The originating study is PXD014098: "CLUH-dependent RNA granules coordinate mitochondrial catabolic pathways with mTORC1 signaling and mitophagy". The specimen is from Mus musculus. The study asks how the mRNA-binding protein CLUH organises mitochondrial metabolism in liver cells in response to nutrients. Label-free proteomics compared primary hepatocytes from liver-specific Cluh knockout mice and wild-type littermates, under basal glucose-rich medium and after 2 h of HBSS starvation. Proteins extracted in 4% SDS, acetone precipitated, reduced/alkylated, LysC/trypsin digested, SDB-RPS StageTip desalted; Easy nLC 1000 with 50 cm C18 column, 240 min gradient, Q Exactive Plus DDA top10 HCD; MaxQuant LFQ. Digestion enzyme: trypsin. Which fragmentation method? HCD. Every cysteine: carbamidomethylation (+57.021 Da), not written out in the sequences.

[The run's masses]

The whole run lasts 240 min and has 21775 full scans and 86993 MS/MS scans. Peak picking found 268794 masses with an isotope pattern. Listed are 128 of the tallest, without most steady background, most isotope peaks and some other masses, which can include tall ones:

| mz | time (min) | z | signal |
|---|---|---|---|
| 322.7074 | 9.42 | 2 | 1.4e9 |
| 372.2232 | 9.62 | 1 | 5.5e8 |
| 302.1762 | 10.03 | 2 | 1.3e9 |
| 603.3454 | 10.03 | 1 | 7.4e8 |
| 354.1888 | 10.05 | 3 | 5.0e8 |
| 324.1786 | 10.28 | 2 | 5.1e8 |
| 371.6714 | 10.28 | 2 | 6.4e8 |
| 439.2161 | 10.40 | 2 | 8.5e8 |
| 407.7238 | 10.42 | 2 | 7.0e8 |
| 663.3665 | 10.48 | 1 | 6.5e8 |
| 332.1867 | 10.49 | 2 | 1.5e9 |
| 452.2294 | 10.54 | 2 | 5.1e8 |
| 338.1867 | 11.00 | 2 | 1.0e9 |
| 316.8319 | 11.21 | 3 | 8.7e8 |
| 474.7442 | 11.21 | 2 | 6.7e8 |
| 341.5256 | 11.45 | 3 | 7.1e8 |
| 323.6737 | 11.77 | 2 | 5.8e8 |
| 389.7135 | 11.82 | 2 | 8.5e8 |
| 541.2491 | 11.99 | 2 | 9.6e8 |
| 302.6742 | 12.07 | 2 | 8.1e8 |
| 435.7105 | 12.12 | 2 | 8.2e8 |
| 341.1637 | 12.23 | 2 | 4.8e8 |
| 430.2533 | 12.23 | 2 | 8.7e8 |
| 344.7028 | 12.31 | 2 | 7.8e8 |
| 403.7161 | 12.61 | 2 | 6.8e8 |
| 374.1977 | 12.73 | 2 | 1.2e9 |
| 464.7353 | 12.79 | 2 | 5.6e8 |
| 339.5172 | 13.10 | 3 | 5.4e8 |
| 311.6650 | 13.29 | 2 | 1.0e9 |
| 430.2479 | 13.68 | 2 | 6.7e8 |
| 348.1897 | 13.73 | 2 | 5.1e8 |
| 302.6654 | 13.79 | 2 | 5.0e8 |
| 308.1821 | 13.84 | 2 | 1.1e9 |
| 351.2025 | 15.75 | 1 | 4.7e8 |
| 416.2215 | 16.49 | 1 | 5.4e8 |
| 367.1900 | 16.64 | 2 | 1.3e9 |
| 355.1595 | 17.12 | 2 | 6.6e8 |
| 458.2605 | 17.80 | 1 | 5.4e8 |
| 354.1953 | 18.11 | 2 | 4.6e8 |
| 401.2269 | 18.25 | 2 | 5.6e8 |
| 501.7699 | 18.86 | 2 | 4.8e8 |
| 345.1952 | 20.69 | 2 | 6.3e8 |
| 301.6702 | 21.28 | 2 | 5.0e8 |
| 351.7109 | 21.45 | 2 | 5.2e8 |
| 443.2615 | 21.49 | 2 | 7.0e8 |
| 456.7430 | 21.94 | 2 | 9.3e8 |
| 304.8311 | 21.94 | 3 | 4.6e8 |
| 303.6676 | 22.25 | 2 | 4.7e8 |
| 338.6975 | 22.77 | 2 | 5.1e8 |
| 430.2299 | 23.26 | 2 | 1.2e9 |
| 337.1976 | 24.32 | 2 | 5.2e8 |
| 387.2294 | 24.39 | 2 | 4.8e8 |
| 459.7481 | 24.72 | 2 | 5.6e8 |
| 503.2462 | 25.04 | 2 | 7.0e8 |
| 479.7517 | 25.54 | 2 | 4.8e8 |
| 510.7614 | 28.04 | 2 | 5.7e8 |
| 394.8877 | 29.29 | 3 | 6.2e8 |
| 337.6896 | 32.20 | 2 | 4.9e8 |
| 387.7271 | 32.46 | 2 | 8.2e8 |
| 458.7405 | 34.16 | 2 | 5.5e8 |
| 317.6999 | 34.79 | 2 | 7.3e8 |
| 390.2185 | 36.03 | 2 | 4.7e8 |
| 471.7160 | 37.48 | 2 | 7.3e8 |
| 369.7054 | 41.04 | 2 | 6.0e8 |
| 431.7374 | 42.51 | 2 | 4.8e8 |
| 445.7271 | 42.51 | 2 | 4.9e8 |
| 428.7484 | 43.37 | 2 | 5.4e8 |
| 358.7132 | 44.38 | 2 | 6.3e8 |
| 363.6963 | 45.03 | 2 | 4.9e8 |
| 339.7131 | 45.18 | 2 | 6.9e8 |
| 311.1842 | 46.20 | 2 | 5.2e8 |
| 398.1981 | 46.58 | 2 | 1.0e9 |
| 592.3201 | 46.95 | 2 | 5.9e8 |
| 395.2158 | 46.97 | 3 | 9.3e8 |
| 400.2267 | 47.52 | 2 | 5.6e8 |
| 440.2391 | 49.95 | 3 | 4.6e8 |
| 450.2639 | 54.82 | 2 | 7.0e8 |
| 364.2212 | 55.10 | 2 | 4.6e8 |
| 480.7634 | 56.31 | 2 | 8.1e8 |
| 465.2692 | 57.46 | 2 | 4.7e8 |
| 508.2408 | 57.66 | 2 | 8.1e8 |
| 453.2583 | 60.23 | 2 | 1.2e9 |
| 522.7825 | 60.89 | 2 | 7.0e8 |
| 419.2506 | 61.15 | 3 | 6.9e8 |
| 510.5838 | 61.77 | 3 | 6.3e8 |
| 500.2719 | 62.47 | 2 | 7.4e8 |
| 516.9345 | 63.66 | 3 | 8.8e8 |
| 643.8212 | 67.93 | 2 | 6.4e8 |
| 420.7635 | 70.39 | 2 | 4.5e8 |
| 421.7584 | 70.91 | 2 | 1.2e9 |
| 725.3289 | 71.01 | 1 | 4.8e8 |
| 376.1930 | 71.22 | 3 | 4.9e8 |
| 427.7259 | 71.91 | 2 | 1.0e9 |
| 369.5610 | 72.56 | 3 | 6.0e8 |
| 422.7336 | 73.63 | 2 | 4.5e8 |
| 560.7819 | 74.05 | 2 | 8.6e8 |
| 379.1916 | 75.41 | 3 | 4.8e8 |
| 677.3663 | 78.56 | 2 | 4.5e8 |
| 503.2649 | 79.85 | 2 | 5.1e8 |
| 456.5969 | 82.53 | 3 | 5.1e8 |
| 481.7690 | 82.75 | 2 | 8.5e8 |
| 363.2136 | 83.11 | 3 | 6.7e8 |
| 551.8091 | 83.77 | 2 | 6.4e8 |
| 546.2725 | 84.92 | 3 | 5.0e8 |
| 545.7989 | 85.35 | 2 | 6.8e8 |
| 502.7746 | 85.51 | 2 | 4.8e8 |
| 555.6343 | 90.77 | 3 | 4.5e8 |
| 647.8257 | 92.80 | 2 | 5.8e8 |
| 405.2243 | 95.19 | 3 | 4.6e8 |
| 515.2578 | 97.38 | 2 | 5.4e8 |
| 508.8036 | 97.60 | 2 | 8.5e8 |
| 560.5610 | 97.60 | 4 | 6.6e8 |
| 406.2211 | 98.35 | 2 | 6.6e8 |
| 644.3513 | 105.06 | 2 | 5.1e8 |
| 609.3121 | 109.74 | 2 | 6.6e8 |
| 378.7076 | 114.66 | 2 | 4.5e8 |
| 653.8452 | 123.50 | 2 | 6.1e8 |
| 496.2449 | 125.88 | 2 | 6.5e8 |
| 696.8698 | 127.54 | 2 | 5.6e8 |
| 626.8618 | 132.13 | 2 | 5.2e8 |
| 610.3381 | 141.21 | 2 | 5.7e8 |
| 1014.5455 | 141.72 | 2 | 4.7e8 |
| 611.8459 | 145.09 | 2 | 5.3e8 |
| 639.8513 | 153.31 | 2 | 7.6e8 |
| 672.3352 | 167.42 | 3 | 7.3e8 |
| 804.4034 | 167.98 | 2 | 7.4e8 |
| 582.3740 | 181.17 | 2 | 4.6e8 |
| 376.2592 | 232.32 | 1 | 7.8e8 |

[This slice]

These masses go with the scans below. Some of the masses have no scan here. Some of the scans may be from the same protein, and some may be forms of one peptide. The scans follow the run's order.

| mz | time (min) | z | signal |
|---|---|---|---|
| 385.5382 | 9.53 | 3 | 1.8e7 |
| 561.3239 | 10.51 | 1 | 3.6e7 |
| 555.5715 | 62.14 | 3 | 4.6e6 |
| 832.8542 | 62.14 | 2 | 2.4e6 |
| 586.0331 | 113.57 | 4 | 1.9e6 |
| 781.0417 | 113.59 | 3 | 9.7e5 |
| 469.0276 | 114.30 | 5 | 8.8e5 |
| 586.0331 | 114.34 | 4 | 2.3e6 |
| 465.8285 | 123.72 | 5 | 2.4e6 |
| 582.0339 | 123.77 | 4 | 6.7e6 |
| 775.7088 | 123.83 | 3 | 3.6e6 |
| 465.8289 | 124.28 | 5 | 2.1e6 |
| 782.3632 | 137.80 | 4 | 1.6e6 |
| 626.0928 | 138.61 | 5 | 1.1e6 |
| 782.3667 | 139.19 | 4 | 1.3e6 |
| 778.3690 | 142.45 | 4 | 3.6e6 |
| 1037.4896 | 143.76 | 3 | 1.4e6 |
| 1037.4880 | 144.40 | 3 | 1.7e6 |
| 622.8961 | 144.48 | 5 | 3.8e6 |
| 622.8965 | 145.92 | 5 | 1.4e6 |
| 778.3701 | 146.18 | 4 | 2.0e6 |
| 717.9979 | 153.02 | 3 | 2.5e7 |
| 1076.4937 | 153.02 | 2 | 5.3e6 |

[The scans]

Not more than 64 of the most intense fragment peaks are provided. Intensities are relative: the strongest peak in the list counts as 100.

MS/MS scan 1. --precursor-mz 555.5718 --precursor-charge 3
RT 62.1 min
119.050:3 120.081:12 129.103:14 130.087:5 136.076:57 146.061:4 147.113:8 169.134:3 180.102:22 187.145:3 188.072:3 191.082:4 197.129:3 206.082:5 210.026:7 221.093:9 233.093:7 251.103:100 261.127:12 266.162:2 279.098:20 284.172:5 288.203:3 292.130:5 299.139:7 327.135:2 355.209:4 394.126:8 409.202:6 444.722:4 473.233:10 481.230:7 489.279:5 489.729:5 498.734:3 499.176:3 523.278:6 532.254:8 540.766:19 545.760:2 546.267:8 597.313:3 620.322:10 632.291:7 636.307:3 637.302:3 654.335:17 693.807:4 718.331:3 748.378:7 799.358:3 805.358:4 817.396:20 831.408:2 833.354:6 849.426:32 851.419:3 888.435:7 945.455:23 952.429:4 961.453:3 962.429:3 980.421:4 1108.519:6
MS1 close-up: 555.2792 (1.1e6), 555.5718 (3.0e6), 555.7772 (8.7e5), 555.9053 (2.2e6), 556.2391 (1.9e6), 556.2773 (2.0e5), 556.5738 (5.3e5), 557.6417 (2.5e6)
ID: DYDYYGAYGNQAHK - 99%
Ions assigned: y1-H2O = 129.103, y1-NH3 = 130.087, immonium Y = 136.076, y1 = 147.113, YG internal = 221.093, a2 = 251.103, y2-H2O = 266.162, b2 = 279.098, y2 = 284.172, YGA internal = 292.130, YY-CO internal = 299.139, YY internal = 327.135, y3 = 355.209, b3 = 394.126, y7 2+ = 409.202, y8 2+ = 444.722, y9 2+ = 473.233, y5 = 597.313, y6-NH3 = 637.302, y6 = 654.335, y12 2+ = 693.807, y7 = 817.396, y8 = 888.435, y9 = 945.455, y10 = 1108.519

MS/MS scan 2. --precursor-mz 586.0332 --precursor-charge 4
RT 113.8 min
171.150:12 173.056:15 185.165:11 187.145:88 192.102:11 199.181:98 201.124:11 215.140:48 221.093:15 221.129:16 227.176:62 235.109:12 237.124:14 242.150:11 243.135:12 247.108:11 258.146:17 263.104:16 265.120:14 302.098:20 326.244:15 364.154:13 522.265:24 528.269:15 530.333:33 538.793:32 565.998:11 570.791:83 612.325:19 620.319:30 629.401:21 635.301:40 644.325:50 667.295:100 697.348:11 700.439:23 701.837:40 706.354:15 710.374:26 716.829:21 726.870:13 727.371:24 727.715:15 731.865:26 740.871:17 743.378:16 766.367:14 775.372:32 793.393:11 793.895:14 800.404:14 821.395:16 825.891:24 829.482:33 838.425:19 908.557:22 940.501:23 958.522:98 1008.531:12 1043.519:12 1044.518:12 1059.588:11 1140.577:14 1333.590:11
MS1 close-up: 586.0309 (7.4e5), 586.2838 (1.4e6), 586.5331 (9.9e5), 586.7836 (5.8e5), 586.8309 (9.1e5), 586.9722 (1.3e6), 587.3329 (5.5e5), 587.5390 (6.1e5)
ID: LLGDEYTFDFPPHHHM[Oxidation]IQK - 90%
Ions assigned: a2 = 199.181, b2 = 227.176, y2-NH3 = 258.146, GDE internal = 302.098, TFD internal = 364.154, y8 2+ = 522.265, b5 = 528.269, y9-CH4SO 2+ = 538.793, y9 2+ = 570.791, y10-CH4SO 2+ = 612.325, y10 2+ = 644.325, y11 2+ = 701.837, y12-CH4SO 2+ = 743.378, y12-H2O 2+ = 766.367, y12 2+ = 775.372, y13-CH4SO 2+ = 793.895, y13 2+ = 825.891, y8 = 1043.519, y8 isotope = 1044.518, y9 = 1140.577

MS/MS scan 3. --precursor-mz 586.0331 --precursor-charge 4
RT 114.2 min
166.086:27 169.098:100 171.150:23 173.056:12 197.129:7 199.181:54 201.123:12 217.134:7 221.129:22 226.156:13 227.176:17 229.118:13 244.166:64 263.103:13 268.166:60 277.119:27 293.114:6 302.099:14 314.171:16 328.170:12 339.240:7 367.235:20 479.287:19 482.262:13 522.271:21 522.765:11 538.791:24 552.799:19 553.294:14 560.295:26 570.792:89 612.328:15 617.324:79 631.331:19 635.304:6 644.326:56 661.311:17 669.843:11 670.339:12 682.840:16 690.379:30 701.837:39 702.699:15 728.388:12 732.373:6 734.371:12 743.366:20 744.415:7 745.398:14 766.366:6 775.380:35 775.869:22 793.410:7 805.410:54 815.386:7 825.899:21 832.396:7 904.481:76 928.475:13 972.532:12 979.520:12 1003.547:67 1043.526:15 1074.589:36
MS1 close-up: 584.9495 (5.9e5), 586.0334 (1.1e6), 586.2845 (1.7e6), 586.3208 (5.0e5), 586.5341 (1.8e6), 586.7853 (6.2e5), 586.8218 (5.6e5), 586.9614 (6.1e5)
Same precursor as scan 2 and at about the same time. Shared peaks include scan 2's b2, y8, y8 2+, y9 2+, y10 2+, y11 2+, y12 2+ and y13 2+.
ID: LLGDEYTFDFPPHHHM[Oxidation]IQK - 90%
Ions assigned: a2 = 199.181, b2 = 227.176, GDE internal = 302.099, y5-NH3 2+ = 328.170, y8 2+ = 522.271, y9-CH4SO 2+ = 538.791, y9 2+ = 570.792, y10-CH4SO 2+ = 612.328, y10 2+ = 644.326, y11-CH4SO 2+ = 669.843, y11-CH4SO 2+ isotope = 670.339, y11 2+ = 701.837, y12-H2O 2+ = 766.366, y12 2+ = 775.380, y13 2+ = 825.899, y8-CH4SO = 979.520, y8 = 1043.526

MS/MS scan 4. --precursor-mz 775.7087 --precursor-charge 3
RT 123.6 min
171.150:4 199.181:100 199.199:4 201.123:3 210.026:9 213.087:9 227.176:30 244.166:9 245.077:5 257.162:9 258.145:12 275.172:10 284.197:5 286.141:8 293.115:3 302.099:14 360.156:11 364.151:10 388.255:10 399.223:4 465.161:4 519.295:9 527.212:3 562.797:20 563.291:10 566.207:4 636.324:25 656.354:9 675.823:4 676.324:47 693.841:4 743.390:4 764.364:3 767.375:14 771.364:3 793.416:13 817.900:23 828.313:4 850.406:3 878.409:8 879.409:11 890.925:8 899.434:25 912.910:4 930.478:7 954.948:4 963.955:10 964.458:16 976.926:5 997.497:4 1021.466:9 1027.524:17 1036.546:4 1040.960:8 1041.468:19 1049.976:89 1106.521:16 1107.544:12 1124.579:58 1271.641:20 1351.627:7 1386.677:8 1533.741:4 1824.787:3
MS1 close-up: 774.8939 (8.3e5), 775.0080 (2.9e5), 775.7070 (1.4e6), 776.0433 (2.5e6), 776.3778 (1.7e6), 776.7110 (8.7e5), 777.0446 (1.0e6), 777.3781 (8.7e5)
Compared with scan 3, this peptide measures about 16.00 Da lighter. Shared peaks include that scan's b2. Moved by the same mass, divided by the ion's charge: scan 3's y8 to 1027.524, y9 2+ to 562.797, y10 2+ to 636.324, y11 2+ to 693.841, y12 2+ to 767.375.
ID: LLGDEYTFDFPPHHHMIQK - 99%
Ions assigned: a2 = 199.181, b2 = 227.176, DE internal = 245.077, y2-H2O = 257.162, y2-NH3 = 258.145, y2 = 275.172, b3 = 284.197, LGD internal = 286.141, EY internal = 293.115, GDE internal = 302.099, DFP internal = 360.156, TFD internal = 364.151, y3 = 388.255, b4 = 399.223, GDEY internal = 465.161, y4 = 519.295, YTFD internal = 527.212, y9 2+ = 562.797, y10 2+ = 636.324, y5 = 656.354, y11 2+ = 693.841, y12 2+ = 767.375, y6 = 793.416, y13 2+ = 817.900, y14-NH3 2+ = 890.925, y14 2+ = 899.434, y7 = 930.478, y15-H2O 2+ = 954.948, y15 2+ = 963.955, y15 2+ isotope = 964.458, y16 2+ = 1021.466, y8 = 1027.524, y17-H2O 2+ = 1040.960, y17-NH3 2+ = 1041.468, y17 2+ = 1049.976, y18 2+ = 1106.521, y9-NH3 = 1107.544, y9 = 1124.579, y10 = 1271.641, y11 = 1386.677, y12 = 1533.741

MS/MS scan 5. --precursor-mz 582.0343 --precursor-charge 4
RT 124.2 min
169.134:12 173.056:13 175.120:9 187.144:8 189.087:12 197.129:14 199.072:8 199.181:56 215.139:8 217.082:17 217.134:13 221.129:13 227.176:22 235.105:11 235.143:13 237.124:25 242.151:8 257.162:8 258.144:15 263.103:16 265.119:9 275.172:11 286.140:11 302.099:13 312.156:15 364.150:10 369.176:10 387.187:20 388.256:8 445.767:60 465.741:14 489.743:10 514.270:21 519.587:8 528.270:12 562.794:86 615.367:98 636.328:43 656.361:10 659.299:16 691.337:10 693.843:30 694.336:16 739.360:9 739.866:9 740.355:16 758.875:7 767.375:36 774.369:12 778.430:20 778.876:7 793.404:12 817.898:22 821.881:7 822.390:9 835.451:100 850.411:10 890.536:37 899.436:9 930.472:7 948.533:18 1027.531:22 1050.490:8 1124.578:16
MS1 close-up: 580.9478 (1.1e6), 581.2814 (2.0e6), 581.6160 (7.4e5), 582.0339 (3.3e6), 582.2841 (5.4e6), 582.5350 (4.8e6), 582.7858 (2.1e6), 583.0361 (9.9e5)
The same neutral mass as scan 4, at another charge. Recurring here: that scan's y8, y9, y9 2+, y10 2+, y11 2+, y12 2+, y13 2+ and y14 2+.
ID: LLGDEYTFDFPPHHHMIQK - 99%
Ions assigned: a2 = 199.181, b2 = 227.176, y2-H2O = 257.162, y2-NH3 = 258.144, y2 = 275.172, LGD internal = 286.140, GDE internal = 302.099, TFD internal = 364.150, y3 = 388.256, y7 2+ = 465.741, y8 2+ = 514.270, b5 = 528.270, y9 2+ = 562.794, y10 2+ = 636.328, y5 = 656.361, b6 = 691.337, y11 2+ = 693.843, y12-NH3 2+ = 758.875, y12 2+ = 767.375, b7-H2O = 774.369, y6 = 793.404, y13 2+ = 817.898, y14 2+ = 899.436, y7 = 930.472, y8 = 1027.531, y9 = 1124.578

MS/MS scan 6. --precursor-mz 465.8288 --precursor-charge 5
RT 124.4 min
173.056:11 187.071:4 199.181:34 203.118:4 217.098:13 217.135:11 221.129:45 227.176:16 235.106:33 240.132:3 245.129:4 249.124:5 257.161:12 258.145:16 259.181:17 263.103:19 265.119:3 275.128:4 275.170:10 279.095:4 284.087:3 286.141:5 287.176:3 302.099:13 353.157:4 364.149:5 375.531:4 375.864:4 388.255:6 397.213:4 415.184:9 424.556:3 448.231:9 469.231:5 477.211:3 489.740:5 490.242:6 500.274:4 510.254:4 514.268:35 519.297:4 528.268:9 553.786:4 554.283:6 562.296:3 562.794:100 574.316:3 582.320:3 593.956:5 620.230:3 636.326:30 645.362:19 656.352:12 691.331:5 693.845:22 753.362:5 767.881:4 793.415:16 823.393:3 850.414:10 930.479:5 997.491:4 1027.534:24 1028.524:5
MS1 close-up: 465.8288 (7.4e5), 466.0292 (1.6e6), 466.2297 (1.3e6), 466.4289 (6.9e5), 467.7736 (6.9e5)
Same neutral mass as scan 5, at another charge and at about the same time. The peaks in common include scan 5's y5, y6, y7, y8, y8 2+, y9 2+, y10 2+ and y11 2+.
ID: LLGDEYTFDFPPHHHMIQK - 99%
Ions assigned: GD internal = 173.056, a2 = 199.181, FP-CO internal = 217.135, TF-CO internal = 221.129, b2 = 227.176, FD-CO internal = 235.106, FP internal = 245.129, TF internal = 249.124, y2-H2O = 257.161, y2-NH3 = 258.145, FD internal = 263.103, YT internal = 265.119, HH internal = 275.128, y2 = 275.170, GDE-H2O internal = 284.087, LGD internal = 286.141, GDE internal = 302.099, TFD internal = 364.149, y9 3+ = 375.531, y9 3+ isotope = 375.864, y3 = 388.255, y6 2+ = 397.213, LGDE internal = 415.184, y10 3+ = 424.556, PPHH internal = 469.231, a5 = 500.274, b5-H2O = 510.254, y8 2+ = 514.268, y4 = 519.297, b5 = 528.268, y9-NH3 2+ = 554.283, y9 2+ = 562.794, y10 2+ = 636.326, y5 = 656.352, b6 = 691.331, y11 2+ = 693.845, PHHHMI internal = 753.362, y6 = 793.415, y7 = 930.479, y8 = 1027.534

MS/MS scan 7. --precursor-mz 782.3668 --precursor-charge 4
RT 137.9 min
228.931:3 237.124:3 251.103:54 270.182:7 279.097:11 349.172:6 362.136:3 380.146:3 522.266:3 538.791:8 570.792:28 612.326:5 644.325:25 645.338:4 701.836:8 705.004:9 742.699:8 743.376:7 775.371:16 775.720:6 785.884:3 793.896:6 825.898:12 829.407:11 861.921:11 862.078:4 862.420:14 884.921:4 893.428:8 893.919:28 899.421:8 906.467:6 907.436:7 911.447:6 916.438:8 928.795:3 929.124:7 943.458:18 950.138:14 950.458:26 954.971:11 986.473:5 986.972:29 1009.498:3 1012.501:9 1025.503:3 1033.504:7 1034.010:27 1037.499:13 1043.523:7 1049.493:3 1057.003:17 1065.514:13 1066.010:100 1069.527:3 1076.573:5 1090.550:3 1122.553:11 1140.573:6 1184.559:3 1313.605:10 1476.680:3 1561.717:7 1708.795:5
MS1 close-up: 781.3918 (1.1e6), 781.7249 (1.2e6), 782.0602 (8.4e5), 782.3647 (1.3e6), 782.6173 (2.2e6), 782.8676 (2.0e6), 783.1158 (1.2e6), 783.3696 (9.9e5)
Against scan 2, the neutral mass is about 785.33 Da heavier. The peaks in common include scan 2's y8, y8 2+, y9, y9 2+, y10 2+, y11 2+, y12 2+ and y13 2+. Moved by the same mass: that scan's b2 to 1012.501 (b8 here), b5 to 1313.605 (b11 here).
ID: DYTYSRLLGDEYTFDFPPHHHM[Oxidation]IQK - 99%
Ions assigned: a2 = 251.103, b2 = 279.097, b3-H2O = 362.136, b3 = 380.146, y8 2+ = 522.266, y9-CH4SO 2+ = 538.791, y9 2+ = 570.792, y10-CH4SO 2+ = 612.326, y10 2+ = 644.325, y11 2+ = 701.836, y12-CH4SO 2+ = 743.376, y12 2+ = 775.371, y13-CH4SO 2+ = 793.896, y13 2+ = 825.898, y21 3+ = 862.078, b7 = 899.421, y14 2+ = 907.436, y22 3+ = 916.438, y23 3+ = 950.138, b8 = 1012.501, y8 = 1043.523, b9 = 1069.527, y9-CH4SO = 1076.573, y9 = 1140.573, b10 = 1184.559, b11 = 1313.605, b12 = 1476.680

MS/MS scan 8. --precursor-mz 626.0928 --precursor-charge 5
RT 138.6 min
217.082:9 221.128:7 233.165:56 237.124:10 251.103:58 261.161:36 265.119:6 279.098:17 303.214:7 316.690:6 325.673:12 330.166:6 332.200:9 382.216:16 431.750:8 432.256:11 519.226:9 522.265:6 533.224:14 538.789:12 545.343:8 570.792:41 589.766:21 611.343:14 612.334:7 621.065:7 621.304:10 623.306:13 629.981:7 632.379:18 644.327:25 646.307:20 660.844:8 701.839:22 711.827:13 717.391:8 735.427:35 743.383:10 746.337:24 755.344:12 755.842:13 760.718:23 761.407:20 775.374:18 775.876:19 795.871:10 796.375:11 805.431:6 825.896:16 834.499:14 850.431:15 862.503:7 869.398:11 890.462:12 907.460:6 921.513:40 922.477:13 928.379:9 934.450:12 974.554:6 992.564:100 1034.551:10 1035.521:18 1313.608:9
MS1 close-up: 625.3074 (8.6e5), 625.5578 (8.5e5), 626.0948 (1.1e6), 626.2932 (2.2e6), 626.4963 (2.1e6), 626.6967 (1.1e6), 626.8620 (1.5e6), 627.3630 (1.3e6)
Same neutral mass as scan 7, in a different charge state. Recurring here: scan 7's b2, b11, y8 2+, y9 2+, y10 2+, y11 2+, y12 2+ and y13 2+.
ID: DYTYSRLLGDEYTFDFPPHHHM[Oxidation]IQK - 90%
Ions assigned: a2 = 251.103, b2 = 279.098, y8 2+ = 522.265, y9-CH4SO 2+ = 538.789, y9 2+ = 570.792, y10 2+ = 644.327, y11 2+ = 701.839, y12 2+ = 775.374, y12 2+ isotope = 775.876, y13 2+ = 825.896, b11 = 1313.608
Probably mixed in: FLASVSTVLTSK (2+), giving b2 = 261.161, b3 = 332.200, y7 = 735.427, y8 = 834.499, y10 = 992.564

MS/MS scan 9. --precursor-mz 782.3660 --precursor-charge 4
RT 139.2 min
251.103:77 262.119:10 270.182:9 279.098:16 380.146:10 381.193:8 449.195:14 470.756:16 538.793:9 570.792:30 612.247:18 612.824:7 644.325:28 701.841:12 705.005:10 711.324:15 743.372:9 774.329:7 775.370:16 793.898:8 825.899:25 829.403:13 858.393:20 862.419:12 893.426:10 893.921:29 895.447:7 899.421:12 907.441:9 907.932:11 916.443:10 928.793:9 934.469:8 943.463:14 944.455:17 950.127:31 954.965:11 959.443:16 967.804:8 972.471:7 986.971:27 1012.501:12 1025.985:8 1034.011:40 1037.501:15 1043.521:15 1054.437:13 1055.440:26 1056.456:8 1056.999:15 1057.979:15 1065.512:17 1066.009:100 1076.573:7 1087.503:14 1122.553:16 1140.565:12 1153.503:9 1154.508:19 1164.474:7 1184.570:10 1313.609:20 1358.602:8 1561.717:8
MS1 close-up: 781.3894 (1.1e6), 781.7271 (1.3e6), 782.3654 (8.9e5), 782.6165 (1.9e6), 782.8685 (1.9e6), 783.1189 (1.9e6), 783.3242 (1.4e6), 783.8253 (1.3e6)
Same precursor as scan 7. Recurring here: that scan's y9 2+, y10 2+, y11 2+, y12 2+, y13 2+, y14 2+, y22 3+ and y23 3+.
ID: DYTYSRLLGDEYTFDFPPHHHM[Oxidation]IQK - 99%
Ions assigned: a2 = 251.103, b2 = 279.098, b3 = 380.146, y9-CH4SO 2+ = 538.793, y9 2+ = 570.792, y10 2+ = 644.325, y11 2+ = 701.841, y12-CH4SO 2+ = 743.372, y12 2+ = 775.370, y13-CH4SO 2+ = 793.898, y13 2+ = 825.899, b7 = 899.421, y14 2+ = 907.441, y22 3+ = 916.443, y23 3+ = 950.127, b8 = 1012.501, y8 = 1043.521, y17 2+ = 1057.979, y9-CH4SO = 1076.573, y9 = 1140.565, b10 = 1184.570, b11 = 1313.609

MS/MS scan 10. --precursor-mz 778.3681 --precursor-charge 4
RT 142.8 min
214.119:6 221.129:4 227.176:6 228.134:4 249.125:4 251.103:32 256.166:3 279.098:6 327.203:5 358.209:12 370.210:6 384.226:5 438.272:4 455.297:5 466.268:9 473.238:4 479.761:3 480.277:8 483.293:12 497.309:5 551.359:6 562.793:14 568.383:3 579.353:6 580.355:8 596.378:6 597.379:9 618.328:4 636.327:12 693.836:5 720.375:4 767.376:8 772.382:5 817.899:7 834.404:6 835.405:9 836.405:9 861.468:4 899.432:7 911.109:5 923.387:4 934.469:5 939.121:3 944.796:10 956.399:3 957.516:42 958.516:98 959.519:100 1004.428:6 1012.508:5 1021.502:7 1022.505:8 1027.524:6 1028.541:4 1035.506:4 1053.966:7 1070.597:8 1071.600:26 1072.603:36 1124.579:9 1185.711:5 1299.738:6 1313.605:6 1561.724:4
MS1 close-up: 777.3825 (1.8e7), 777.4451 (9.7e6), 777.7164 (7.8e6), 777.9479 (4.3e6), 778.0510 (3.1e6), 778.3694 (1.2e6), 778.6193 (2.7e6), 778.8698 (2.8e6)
Compared with scan 8, the neutral mass is about 15.98 Da lighter. Shared peaks include scan 8's b2 and b11. Moved by the same mass, divided by the ion's charge: that scan's y9 2+ to 562.793, y10 2+ to 636.327, y11 2+ to 693.836, y12 2+ to 767.376, y13 2+ to 817.899.
ID: DYTYSRLLGDEYTFDFPPHHHMIQK - 90%
Ions assigned: a2 = 251.103, b2 = 279.098, y9 2+ = 562.793, y10 2+ = 636.327, y11 2+ = 693.836, y12 2+ = 767.376, y13 2+ = 817.899, b7 = 899.432, y22 3+ = 911.109, y23 3+ = 944.796, b8 = 1012.508, y8 = 1027.524, y9 = 1124.579, b11 = 1313.605
Probably mixed in: GVVNILPGSGSLVGQR (2+), giving b3 = 256.166, b4 = 370.210, b5 = 483.293, b6 = 596.378, y10 = 957.516, y11 = 1070.597

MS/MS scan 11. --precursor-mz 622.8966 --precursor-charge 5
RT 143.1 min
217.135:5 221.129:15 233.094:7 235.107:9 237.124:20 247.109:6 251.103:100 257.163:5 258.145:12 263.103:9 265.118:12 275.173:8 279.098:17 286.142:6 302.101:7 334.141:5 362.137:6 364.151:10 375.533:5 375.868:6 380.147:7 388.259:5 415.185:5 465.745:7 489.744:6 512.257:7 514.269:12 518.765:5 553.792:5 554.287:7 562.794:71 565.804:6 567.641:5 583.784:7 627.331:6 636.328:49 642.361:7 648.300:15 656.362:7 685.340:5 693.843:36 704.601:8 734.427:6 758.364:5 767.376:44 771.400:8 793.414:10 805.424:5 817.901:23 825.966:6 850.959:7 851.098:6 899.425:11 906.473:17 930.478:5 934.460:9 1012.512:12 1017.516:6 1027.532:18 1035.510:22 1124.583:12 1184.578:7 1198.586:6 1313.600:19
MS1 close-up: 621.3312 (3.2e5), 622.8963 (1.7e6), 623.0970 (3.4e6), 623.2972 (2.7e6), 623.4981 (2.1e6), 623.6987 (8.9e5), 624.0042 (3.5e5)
The same neutral mass as scan 10, at another charge and at about the same time. Shared peaks include scan 10's b11, y8, y9, y9 2+, y10 2+, y11 2+, y12 2+ and y13 2+.
ID: DYTYSRLLGDEYTFDFPPHHHMIQK - 99%
Ions assigned: FD-CO internal = 235.107, YT-CO internal = 237.124, YT-H2O internal = 247.109, a2 = 251.103, y2-H2O = 257.163, y2-NH3 = 258.145, FD internal = 263.103, YT internal = 265.118, y2 = 275.173, b2 = 279.098, LGD internal = 286.142, GDE internal = 302.101, b3-H2O = 362.137, TFD internal = 364.151, y9 3+ = 375.533, y9 3+ isotope = 375.868, b3 = 380.147, y3 = 388.259, LGDE internal = 415.185, y7 2+ = 465.745, y8 2+ = 514.269, y9-NH3 2+ = 554.287, y9 2+ = 562.794, b10-H2O 2+ = 583.784, y10 2+ = 636.328, b11-H2O 2+ = 648.300, y5 = 656.362, y11-NH3 2+ = 685.340, y11 2+ = 693.843, y12-H2O 2+ = 758.364, y12 2+ = 767.376, y6 = 793.414, y13 2+ = 817.901, b7 = 899.425, y7 = 930.478, b8 = 1012.512, y8 = 1027.532, y9 = 1124.583, b10 = 1184.578, b11 = 1313.600

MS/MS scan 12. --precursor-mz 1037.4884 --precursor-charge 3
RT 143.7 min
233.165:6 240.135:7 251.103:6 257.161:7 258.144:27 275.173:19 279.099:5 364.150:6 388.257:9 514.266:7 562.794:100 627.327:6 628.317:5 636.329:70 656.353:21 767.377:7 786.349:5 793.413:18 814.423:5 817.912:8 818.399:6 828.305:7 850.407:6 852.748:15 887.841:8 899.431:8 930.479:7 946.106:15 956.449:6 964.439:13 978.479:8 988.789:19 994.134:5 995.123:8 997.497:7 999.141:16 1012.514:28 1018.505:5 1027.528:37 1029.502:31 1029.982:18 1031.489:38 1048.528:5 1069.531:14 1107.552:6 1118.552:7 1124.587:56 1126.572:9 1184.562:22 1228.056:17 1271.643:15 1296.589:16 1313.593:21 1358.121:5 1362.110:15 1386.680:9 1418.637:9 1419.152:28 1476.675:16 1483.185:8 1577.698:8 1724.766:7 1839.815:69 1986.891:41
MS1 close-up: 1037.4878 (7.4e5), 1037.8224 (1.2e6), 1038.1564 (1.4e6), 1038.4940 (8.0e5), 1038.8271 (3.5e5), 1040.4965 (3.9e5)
Same neutral mass as scan 10, at another charge. Recurring here: scan 10's b8, b11, y8, y9, y9 2+, y10 2+, y12 2+ and y13 2+.
ID: DYTYSRLLGDEYTFDFPPHHHMIQK - 99%
Ions assigned: a2 = 251.103, y2-H2O = 257.161, y2-NH3 = 258.144, y2 = 275.173, b2 = 279.099, TFD internal = 364.150, y3 = 388.257, y8 2+ = 514.266, y9 2+ = 562.794, y10 2+ = 636.329, y5 = 656.353, y12 2+ = 767.377, b6 = 786.349, y6 = 793.413, y13 2+ = 817.912, b7 = 899.431, y7 = 930.479, y24 3+ = 999.141, b8 = 1012.514, y8 = 1027.528, p-H2O 3+ = 1031.489, b9 = 1069.531, y9-NH3 = 1107.552, y9 = 1124.587, b10 = 1184.562, b20 2+ = 1228.056, y10 = 1271.643, b21 2+ = 1296.589, b11 = 1313.593, b22 2+ = 1362.110, y11 = 1386.680, b23 2+ = 1418.637, b12 = 1476.675, b13 = 1577.698, b14 = 1724.766, b15 = 1839.815, b16 = 1986.891

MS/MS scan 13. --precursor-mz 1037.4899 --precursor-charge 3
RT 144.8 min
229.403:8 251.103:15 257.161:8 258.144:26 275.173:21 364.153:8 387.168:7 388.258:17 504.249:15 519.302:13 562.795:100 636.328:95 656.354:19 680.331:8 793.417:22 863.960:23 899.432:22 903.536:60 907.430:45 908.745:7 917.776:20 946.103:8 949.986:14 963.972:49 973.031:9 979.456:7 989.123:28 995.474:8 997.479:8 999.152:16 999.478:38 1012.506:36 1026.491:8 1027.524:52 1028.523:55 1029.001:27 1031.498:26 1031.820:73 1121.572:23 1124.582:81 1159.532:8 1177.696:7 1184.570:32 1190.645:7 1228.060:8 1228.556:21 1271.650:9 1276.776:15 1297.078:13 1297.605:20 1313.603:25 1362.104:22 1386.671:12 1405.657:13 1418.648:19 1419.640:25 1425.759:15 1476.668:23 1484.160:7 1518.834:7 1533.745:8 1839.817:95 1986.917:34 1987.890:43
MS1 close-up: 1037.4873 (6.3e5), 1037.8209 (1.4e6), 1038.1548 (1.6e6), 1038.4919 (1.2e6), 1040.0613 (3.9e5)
The same neutral mass as scan 11, at another charge, but 2 min later. Recurring here: that scan's y2, y3, y5, y6, y8, y9, y9 2+ and y10 2+.
ID: DYTYSRLLGDEYTFDFPPHHHMIQK - 99%
Ions assigned: a2 = 251.103, y2-H2O = 257.161, y2-NH3 = 258.144, y2 = 275.173, TFD internal = 364.153, y3 = 388.258, y4 = 519.302, y9 2+ = 562.795, y10 2+ = 636.328, y5 = 656.354, y6 = 793.417, b7 = 899.432, b8-NH3 = 995.474, y24 3+ = 999.152, y24 3+ isotope = 999.478, b8 = 1012.506, y8 = 1027.524, y8 isotope = 1028.523, p-H2O 3+ = 1031.498, p-NH3 3+ = 1031.820, y9 = 1124.582, b19 2+ = 1159.532, b10 = 1184.570, b20 2+ = 1228.060, b20 2+ isotope = 1228.556, y10 = 1271.650, b11 = 1313.603, b22 2+ = 1362.104, y11 = 1386.671, b23 2+ = 1418.648, b12 = 1476.668, y12 = 1533.745, b15 = 1839.817

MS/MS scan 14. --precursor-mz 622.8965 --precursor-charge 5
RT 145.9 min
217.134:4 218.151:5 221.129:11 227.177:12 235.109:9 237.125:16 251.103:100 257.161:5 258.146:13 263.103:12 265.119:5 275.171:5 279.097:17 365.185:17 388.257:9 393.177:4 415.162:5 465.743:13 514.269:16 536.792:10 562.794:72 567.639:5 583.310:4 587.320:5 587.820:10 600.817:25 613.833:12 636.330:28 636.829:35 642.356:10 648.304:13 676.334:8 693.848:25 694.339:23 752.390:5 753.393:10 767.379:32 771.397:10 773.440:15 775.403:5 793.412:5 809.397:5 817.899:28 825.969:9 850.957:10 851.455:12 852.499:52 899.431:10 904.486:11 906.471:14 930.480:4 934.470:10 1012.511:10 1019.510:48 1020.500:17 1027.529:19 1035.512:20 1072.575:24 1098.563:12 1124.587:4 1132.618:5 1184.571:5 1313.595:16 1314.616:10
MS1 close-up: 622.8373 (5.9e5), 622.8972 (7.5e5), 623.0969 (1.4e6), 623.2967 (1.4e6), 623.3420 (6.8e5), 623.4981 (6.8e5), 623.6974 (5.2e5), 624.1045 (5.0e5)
Same precursor as scan 11, but 3 min later. Shared peaks include that scan's y8, y8 2+, y9, y9 2+, y10 2+, y11 2+, y12 2+ and y13 2+.
ID: DYTYSRLLGDEYTFDFPPHHHMIQK - 99%
Ions assigned: LL internal = 227.177, FD-CO internal = 235.109, YT-CO internal = 237.125, a2 = 251.103, y2-H2O = 257.161, y2-NH3 = 258.146, FD internal = 263.103, YT internal = 265.119, y2 = 275.171, b2 = 279.097, y3 = 388.257, y7 2+ = 465.743, y8 2+ = 514.269, y9 2+ = 562.794, y10 2+ = 636.330, y10 2+ isotope = 636.829, b11-H2O 2+ = 648.304, y11 2+ = 693.848, y12 2+ = 767.379, y6 = 793.412, y13-NH3 2+ = 809.397, y13 2+ = 817.899, b7 = 899.431, y7 = 930.480, b8 = 1012.511, y8 = 1027.529, y9 = 1124.587, b10 = 1184.571, b11 = 1313.595

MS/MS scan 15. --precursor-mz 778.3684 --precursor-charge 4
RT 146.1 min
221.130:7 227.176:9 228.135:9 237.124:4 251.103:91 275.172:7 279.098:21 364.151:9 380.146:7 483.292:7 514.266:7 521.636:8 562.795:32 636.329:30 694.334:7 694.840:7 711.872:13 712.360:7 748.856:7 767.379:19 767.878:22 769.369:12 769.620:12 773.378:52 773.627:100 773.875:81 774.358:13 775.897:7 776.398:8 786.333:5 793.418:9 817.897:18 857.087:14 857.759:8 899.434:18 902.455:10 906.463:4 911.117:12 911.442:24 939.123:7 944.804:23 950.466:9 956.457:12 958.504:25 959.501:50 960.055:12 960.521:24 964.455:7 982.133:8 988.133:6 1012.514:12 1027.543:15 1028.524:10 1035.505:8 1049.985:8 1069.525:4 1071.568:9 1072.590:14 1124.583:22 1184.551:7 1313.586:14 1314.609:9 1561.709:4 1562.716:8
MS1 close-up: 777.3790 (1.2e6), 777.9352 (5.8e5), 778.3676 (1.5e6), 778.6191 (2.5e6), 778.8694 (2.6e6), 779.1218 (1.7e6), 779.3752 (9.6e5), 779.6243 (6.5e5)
The same neutral mass as scan 12, in a different charge state, but 2 min later. Shared peaks include that scan's y6, y8, y8 2+, y9, y9 2+, y10 2+, y12 2+ and y13 2+.
ID: DYTYSRLLGDEYTFDFPPHHHMIQK - 99%
Ions assigned: LL internal = 227.176, a2 = 251.103, y2 = 275.172, b2 = 279.098, TFD internal = 364.151, b3 = 380.146, y8 2+ = 514.266, y9 2+ = 562.795, y10 2+ = 636.329, y12 2+ = 767.379, y12 2+ isotope = 767.878, p-H2O 4+ = 773.875, y6-NH3 = 776.398, b6 = 786.333, y6 = 793.418, y13 2+ = 817.897, b7 = 899.434, y22 3+ = 911.117, y23 3+ = 944.804, b8 = 1012.514, y8 = 1027.543, y17 2+ = 1049.985, b9 = 1069.525, y9 = 1124.583, b10 = 1184.551, b11 = 1313.586

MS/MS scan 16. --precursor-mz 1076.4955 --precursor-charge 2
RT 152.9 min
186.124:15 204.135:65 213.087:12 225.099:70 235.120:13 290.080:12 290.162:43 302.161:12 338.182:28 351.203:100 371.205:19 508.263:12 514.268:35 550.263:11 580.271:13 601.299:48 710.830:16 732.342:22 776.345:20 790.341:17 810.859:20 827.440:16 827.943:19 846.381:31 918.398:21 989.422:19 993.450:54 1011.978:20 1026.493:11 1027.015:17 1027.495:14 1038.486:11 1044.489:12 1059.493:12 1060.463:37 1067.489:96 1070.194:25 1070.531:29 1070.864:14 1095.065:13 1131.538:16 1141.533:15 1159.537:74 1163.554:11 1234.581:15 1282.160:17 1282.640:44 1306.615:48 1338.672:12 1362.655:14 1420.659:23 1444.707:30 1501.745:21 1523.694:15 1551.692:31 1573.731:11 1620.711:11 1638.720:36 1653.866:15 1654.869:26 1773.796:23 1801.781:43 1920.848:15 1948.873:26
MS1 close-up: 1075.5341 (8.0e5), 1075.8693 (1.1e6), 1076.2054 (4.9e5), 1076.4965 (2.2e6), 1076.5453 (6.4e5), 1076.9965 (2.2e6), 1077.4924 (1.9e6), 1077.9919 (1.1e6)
ID: ECLACRGAAAVFNMSYFGK - 99%
Ions assigned: y2-H2O = 186.124, y2 = 204.135, b2 = 290.080, y3 = 351.203, y4 = 514.268, b11 2+ = 580.271, y5 = 601.299, b13 2+ = 710.830, y6 = 732.342, b14 2+ = 776.345, b6 = 790.341, b15-H2O 2+ = 810.859, y7 = 846.381, b8 = 918.398, b9 = 989.422, y8 = 993.450, y18 2+ = 1011.978, b10 = 1060.463, p-H2O 2+ = 1067.489, a11 = 1131.538, b11-H2O = 1141.533, b11 = 1159.537, y10 = 1163.554, y11 = 1234.581, b12 = 1306.615, y13 = 1362.655, b13 = 1420.659, y14-NH3 = 1501.745, a14 = 1523.694, b14 = 1551.692, b15-H2O = 1620.711, b15 = 1638.720, a16 = 1773.796, b16 = 1801.781, a17 = 1920.848, b17 = 1948.873
Probably mixed in: HSLPDLPYDYGALEPHINAQIMQLHHSK (3+), giving b2 = 225.099, b3 = 338.182, y3 = 371.205, y4 = 508.263, b5 = 550.263, b9 = 1038.486, y14 = 1653.866

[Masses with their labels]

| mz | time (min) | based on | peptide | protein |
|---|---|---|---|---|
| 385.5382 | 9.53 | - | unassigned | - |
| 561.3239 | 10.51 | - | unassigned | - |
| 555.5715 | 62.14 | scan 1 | DYDYYGAYGNQAHK | Sardh |
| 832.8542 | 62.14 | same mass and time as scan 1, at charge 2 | DYDYYGAYGNQAHK | Sardh |
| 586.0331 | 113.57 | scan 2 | LLGDEYTFDFPPHHHM[Oxidation]IQK | Sardh |
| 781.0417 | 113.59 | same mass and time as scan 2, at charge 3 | LLGDEYTFDFPPHHHM[Oxidation]IQK | Sardh |
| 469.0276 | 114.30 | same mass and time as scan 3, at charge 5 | LLGDEYTFDFPPHHHM[Oxidation]IQK | Sardh |
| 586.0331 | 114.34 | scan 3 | LLGDEYTFDFPPHHHM[Oxidation]IQK | Sardh |
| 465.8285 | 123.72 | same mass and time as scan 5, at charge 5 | LLGDEYTFDFPPHHHMIQK | Sardh |
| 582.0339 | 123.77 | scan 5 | LLGDEYTFDFPPHHHMIQK | Sardh |
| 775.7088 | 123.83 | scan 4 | LLGDEYTFDFPPHHHMIQK | Sardh |
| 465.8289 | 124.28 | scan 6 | LLGDEYTFDFPPHHHMIQK | Sardh |
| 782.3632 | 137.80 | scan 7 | DYTYSRLLGDEYTFDFPPHHHM[Oxidation]IQK | Sardh |
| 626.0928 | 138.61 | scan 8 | DYTYSRLLGDEYTFDFPPHHHM[Oxidation]IQK | Sardh |
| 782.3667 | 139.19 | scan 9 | DYTYSRLLGDEYTFDFPPHHHM[Oxidation]IQK | Sardh |
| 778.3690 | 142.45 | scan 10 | DYTYSRLLGDEYTFDFPPHHHMIQK | Sardh |
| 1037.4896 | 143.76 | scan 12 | DYTYSRLLGDEYTFDFPPHHHMIQK | Sardh |
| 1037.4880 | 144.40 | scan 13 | DYTYSRLLGDEYTFDFPPHHHMIQK | Sardh |
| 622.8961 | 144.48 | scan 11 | DYTYSRLLGDEYTFDFPPHHHMIQK | Sardh |
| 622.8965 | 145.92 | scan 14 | DYTYSRLLGDEYTFDFPPHHHMIQK | Sardh |
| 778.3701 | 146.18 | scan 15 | DYTYSRLLGDEYTFDFPPHHHMIQK | Sardh |
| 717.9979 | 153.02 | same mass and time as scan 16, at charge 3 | ECLACRGAAAVFNMSYFGK | Sardh |
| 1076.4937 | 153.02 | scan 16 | ECLACRGAAAVFNMSYFGK | Sardh |

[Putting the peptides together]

- Scans 1, 2, 3, 4, 5, 6, 7, 8, 9, 10, 11, 12, 13, 14, 15 and 16: 4 peptides of Sarcosine dehydrogenase, mitochondrial (Sardh, Q99LB7). These scans cover residues 522-579 of its 919 residues.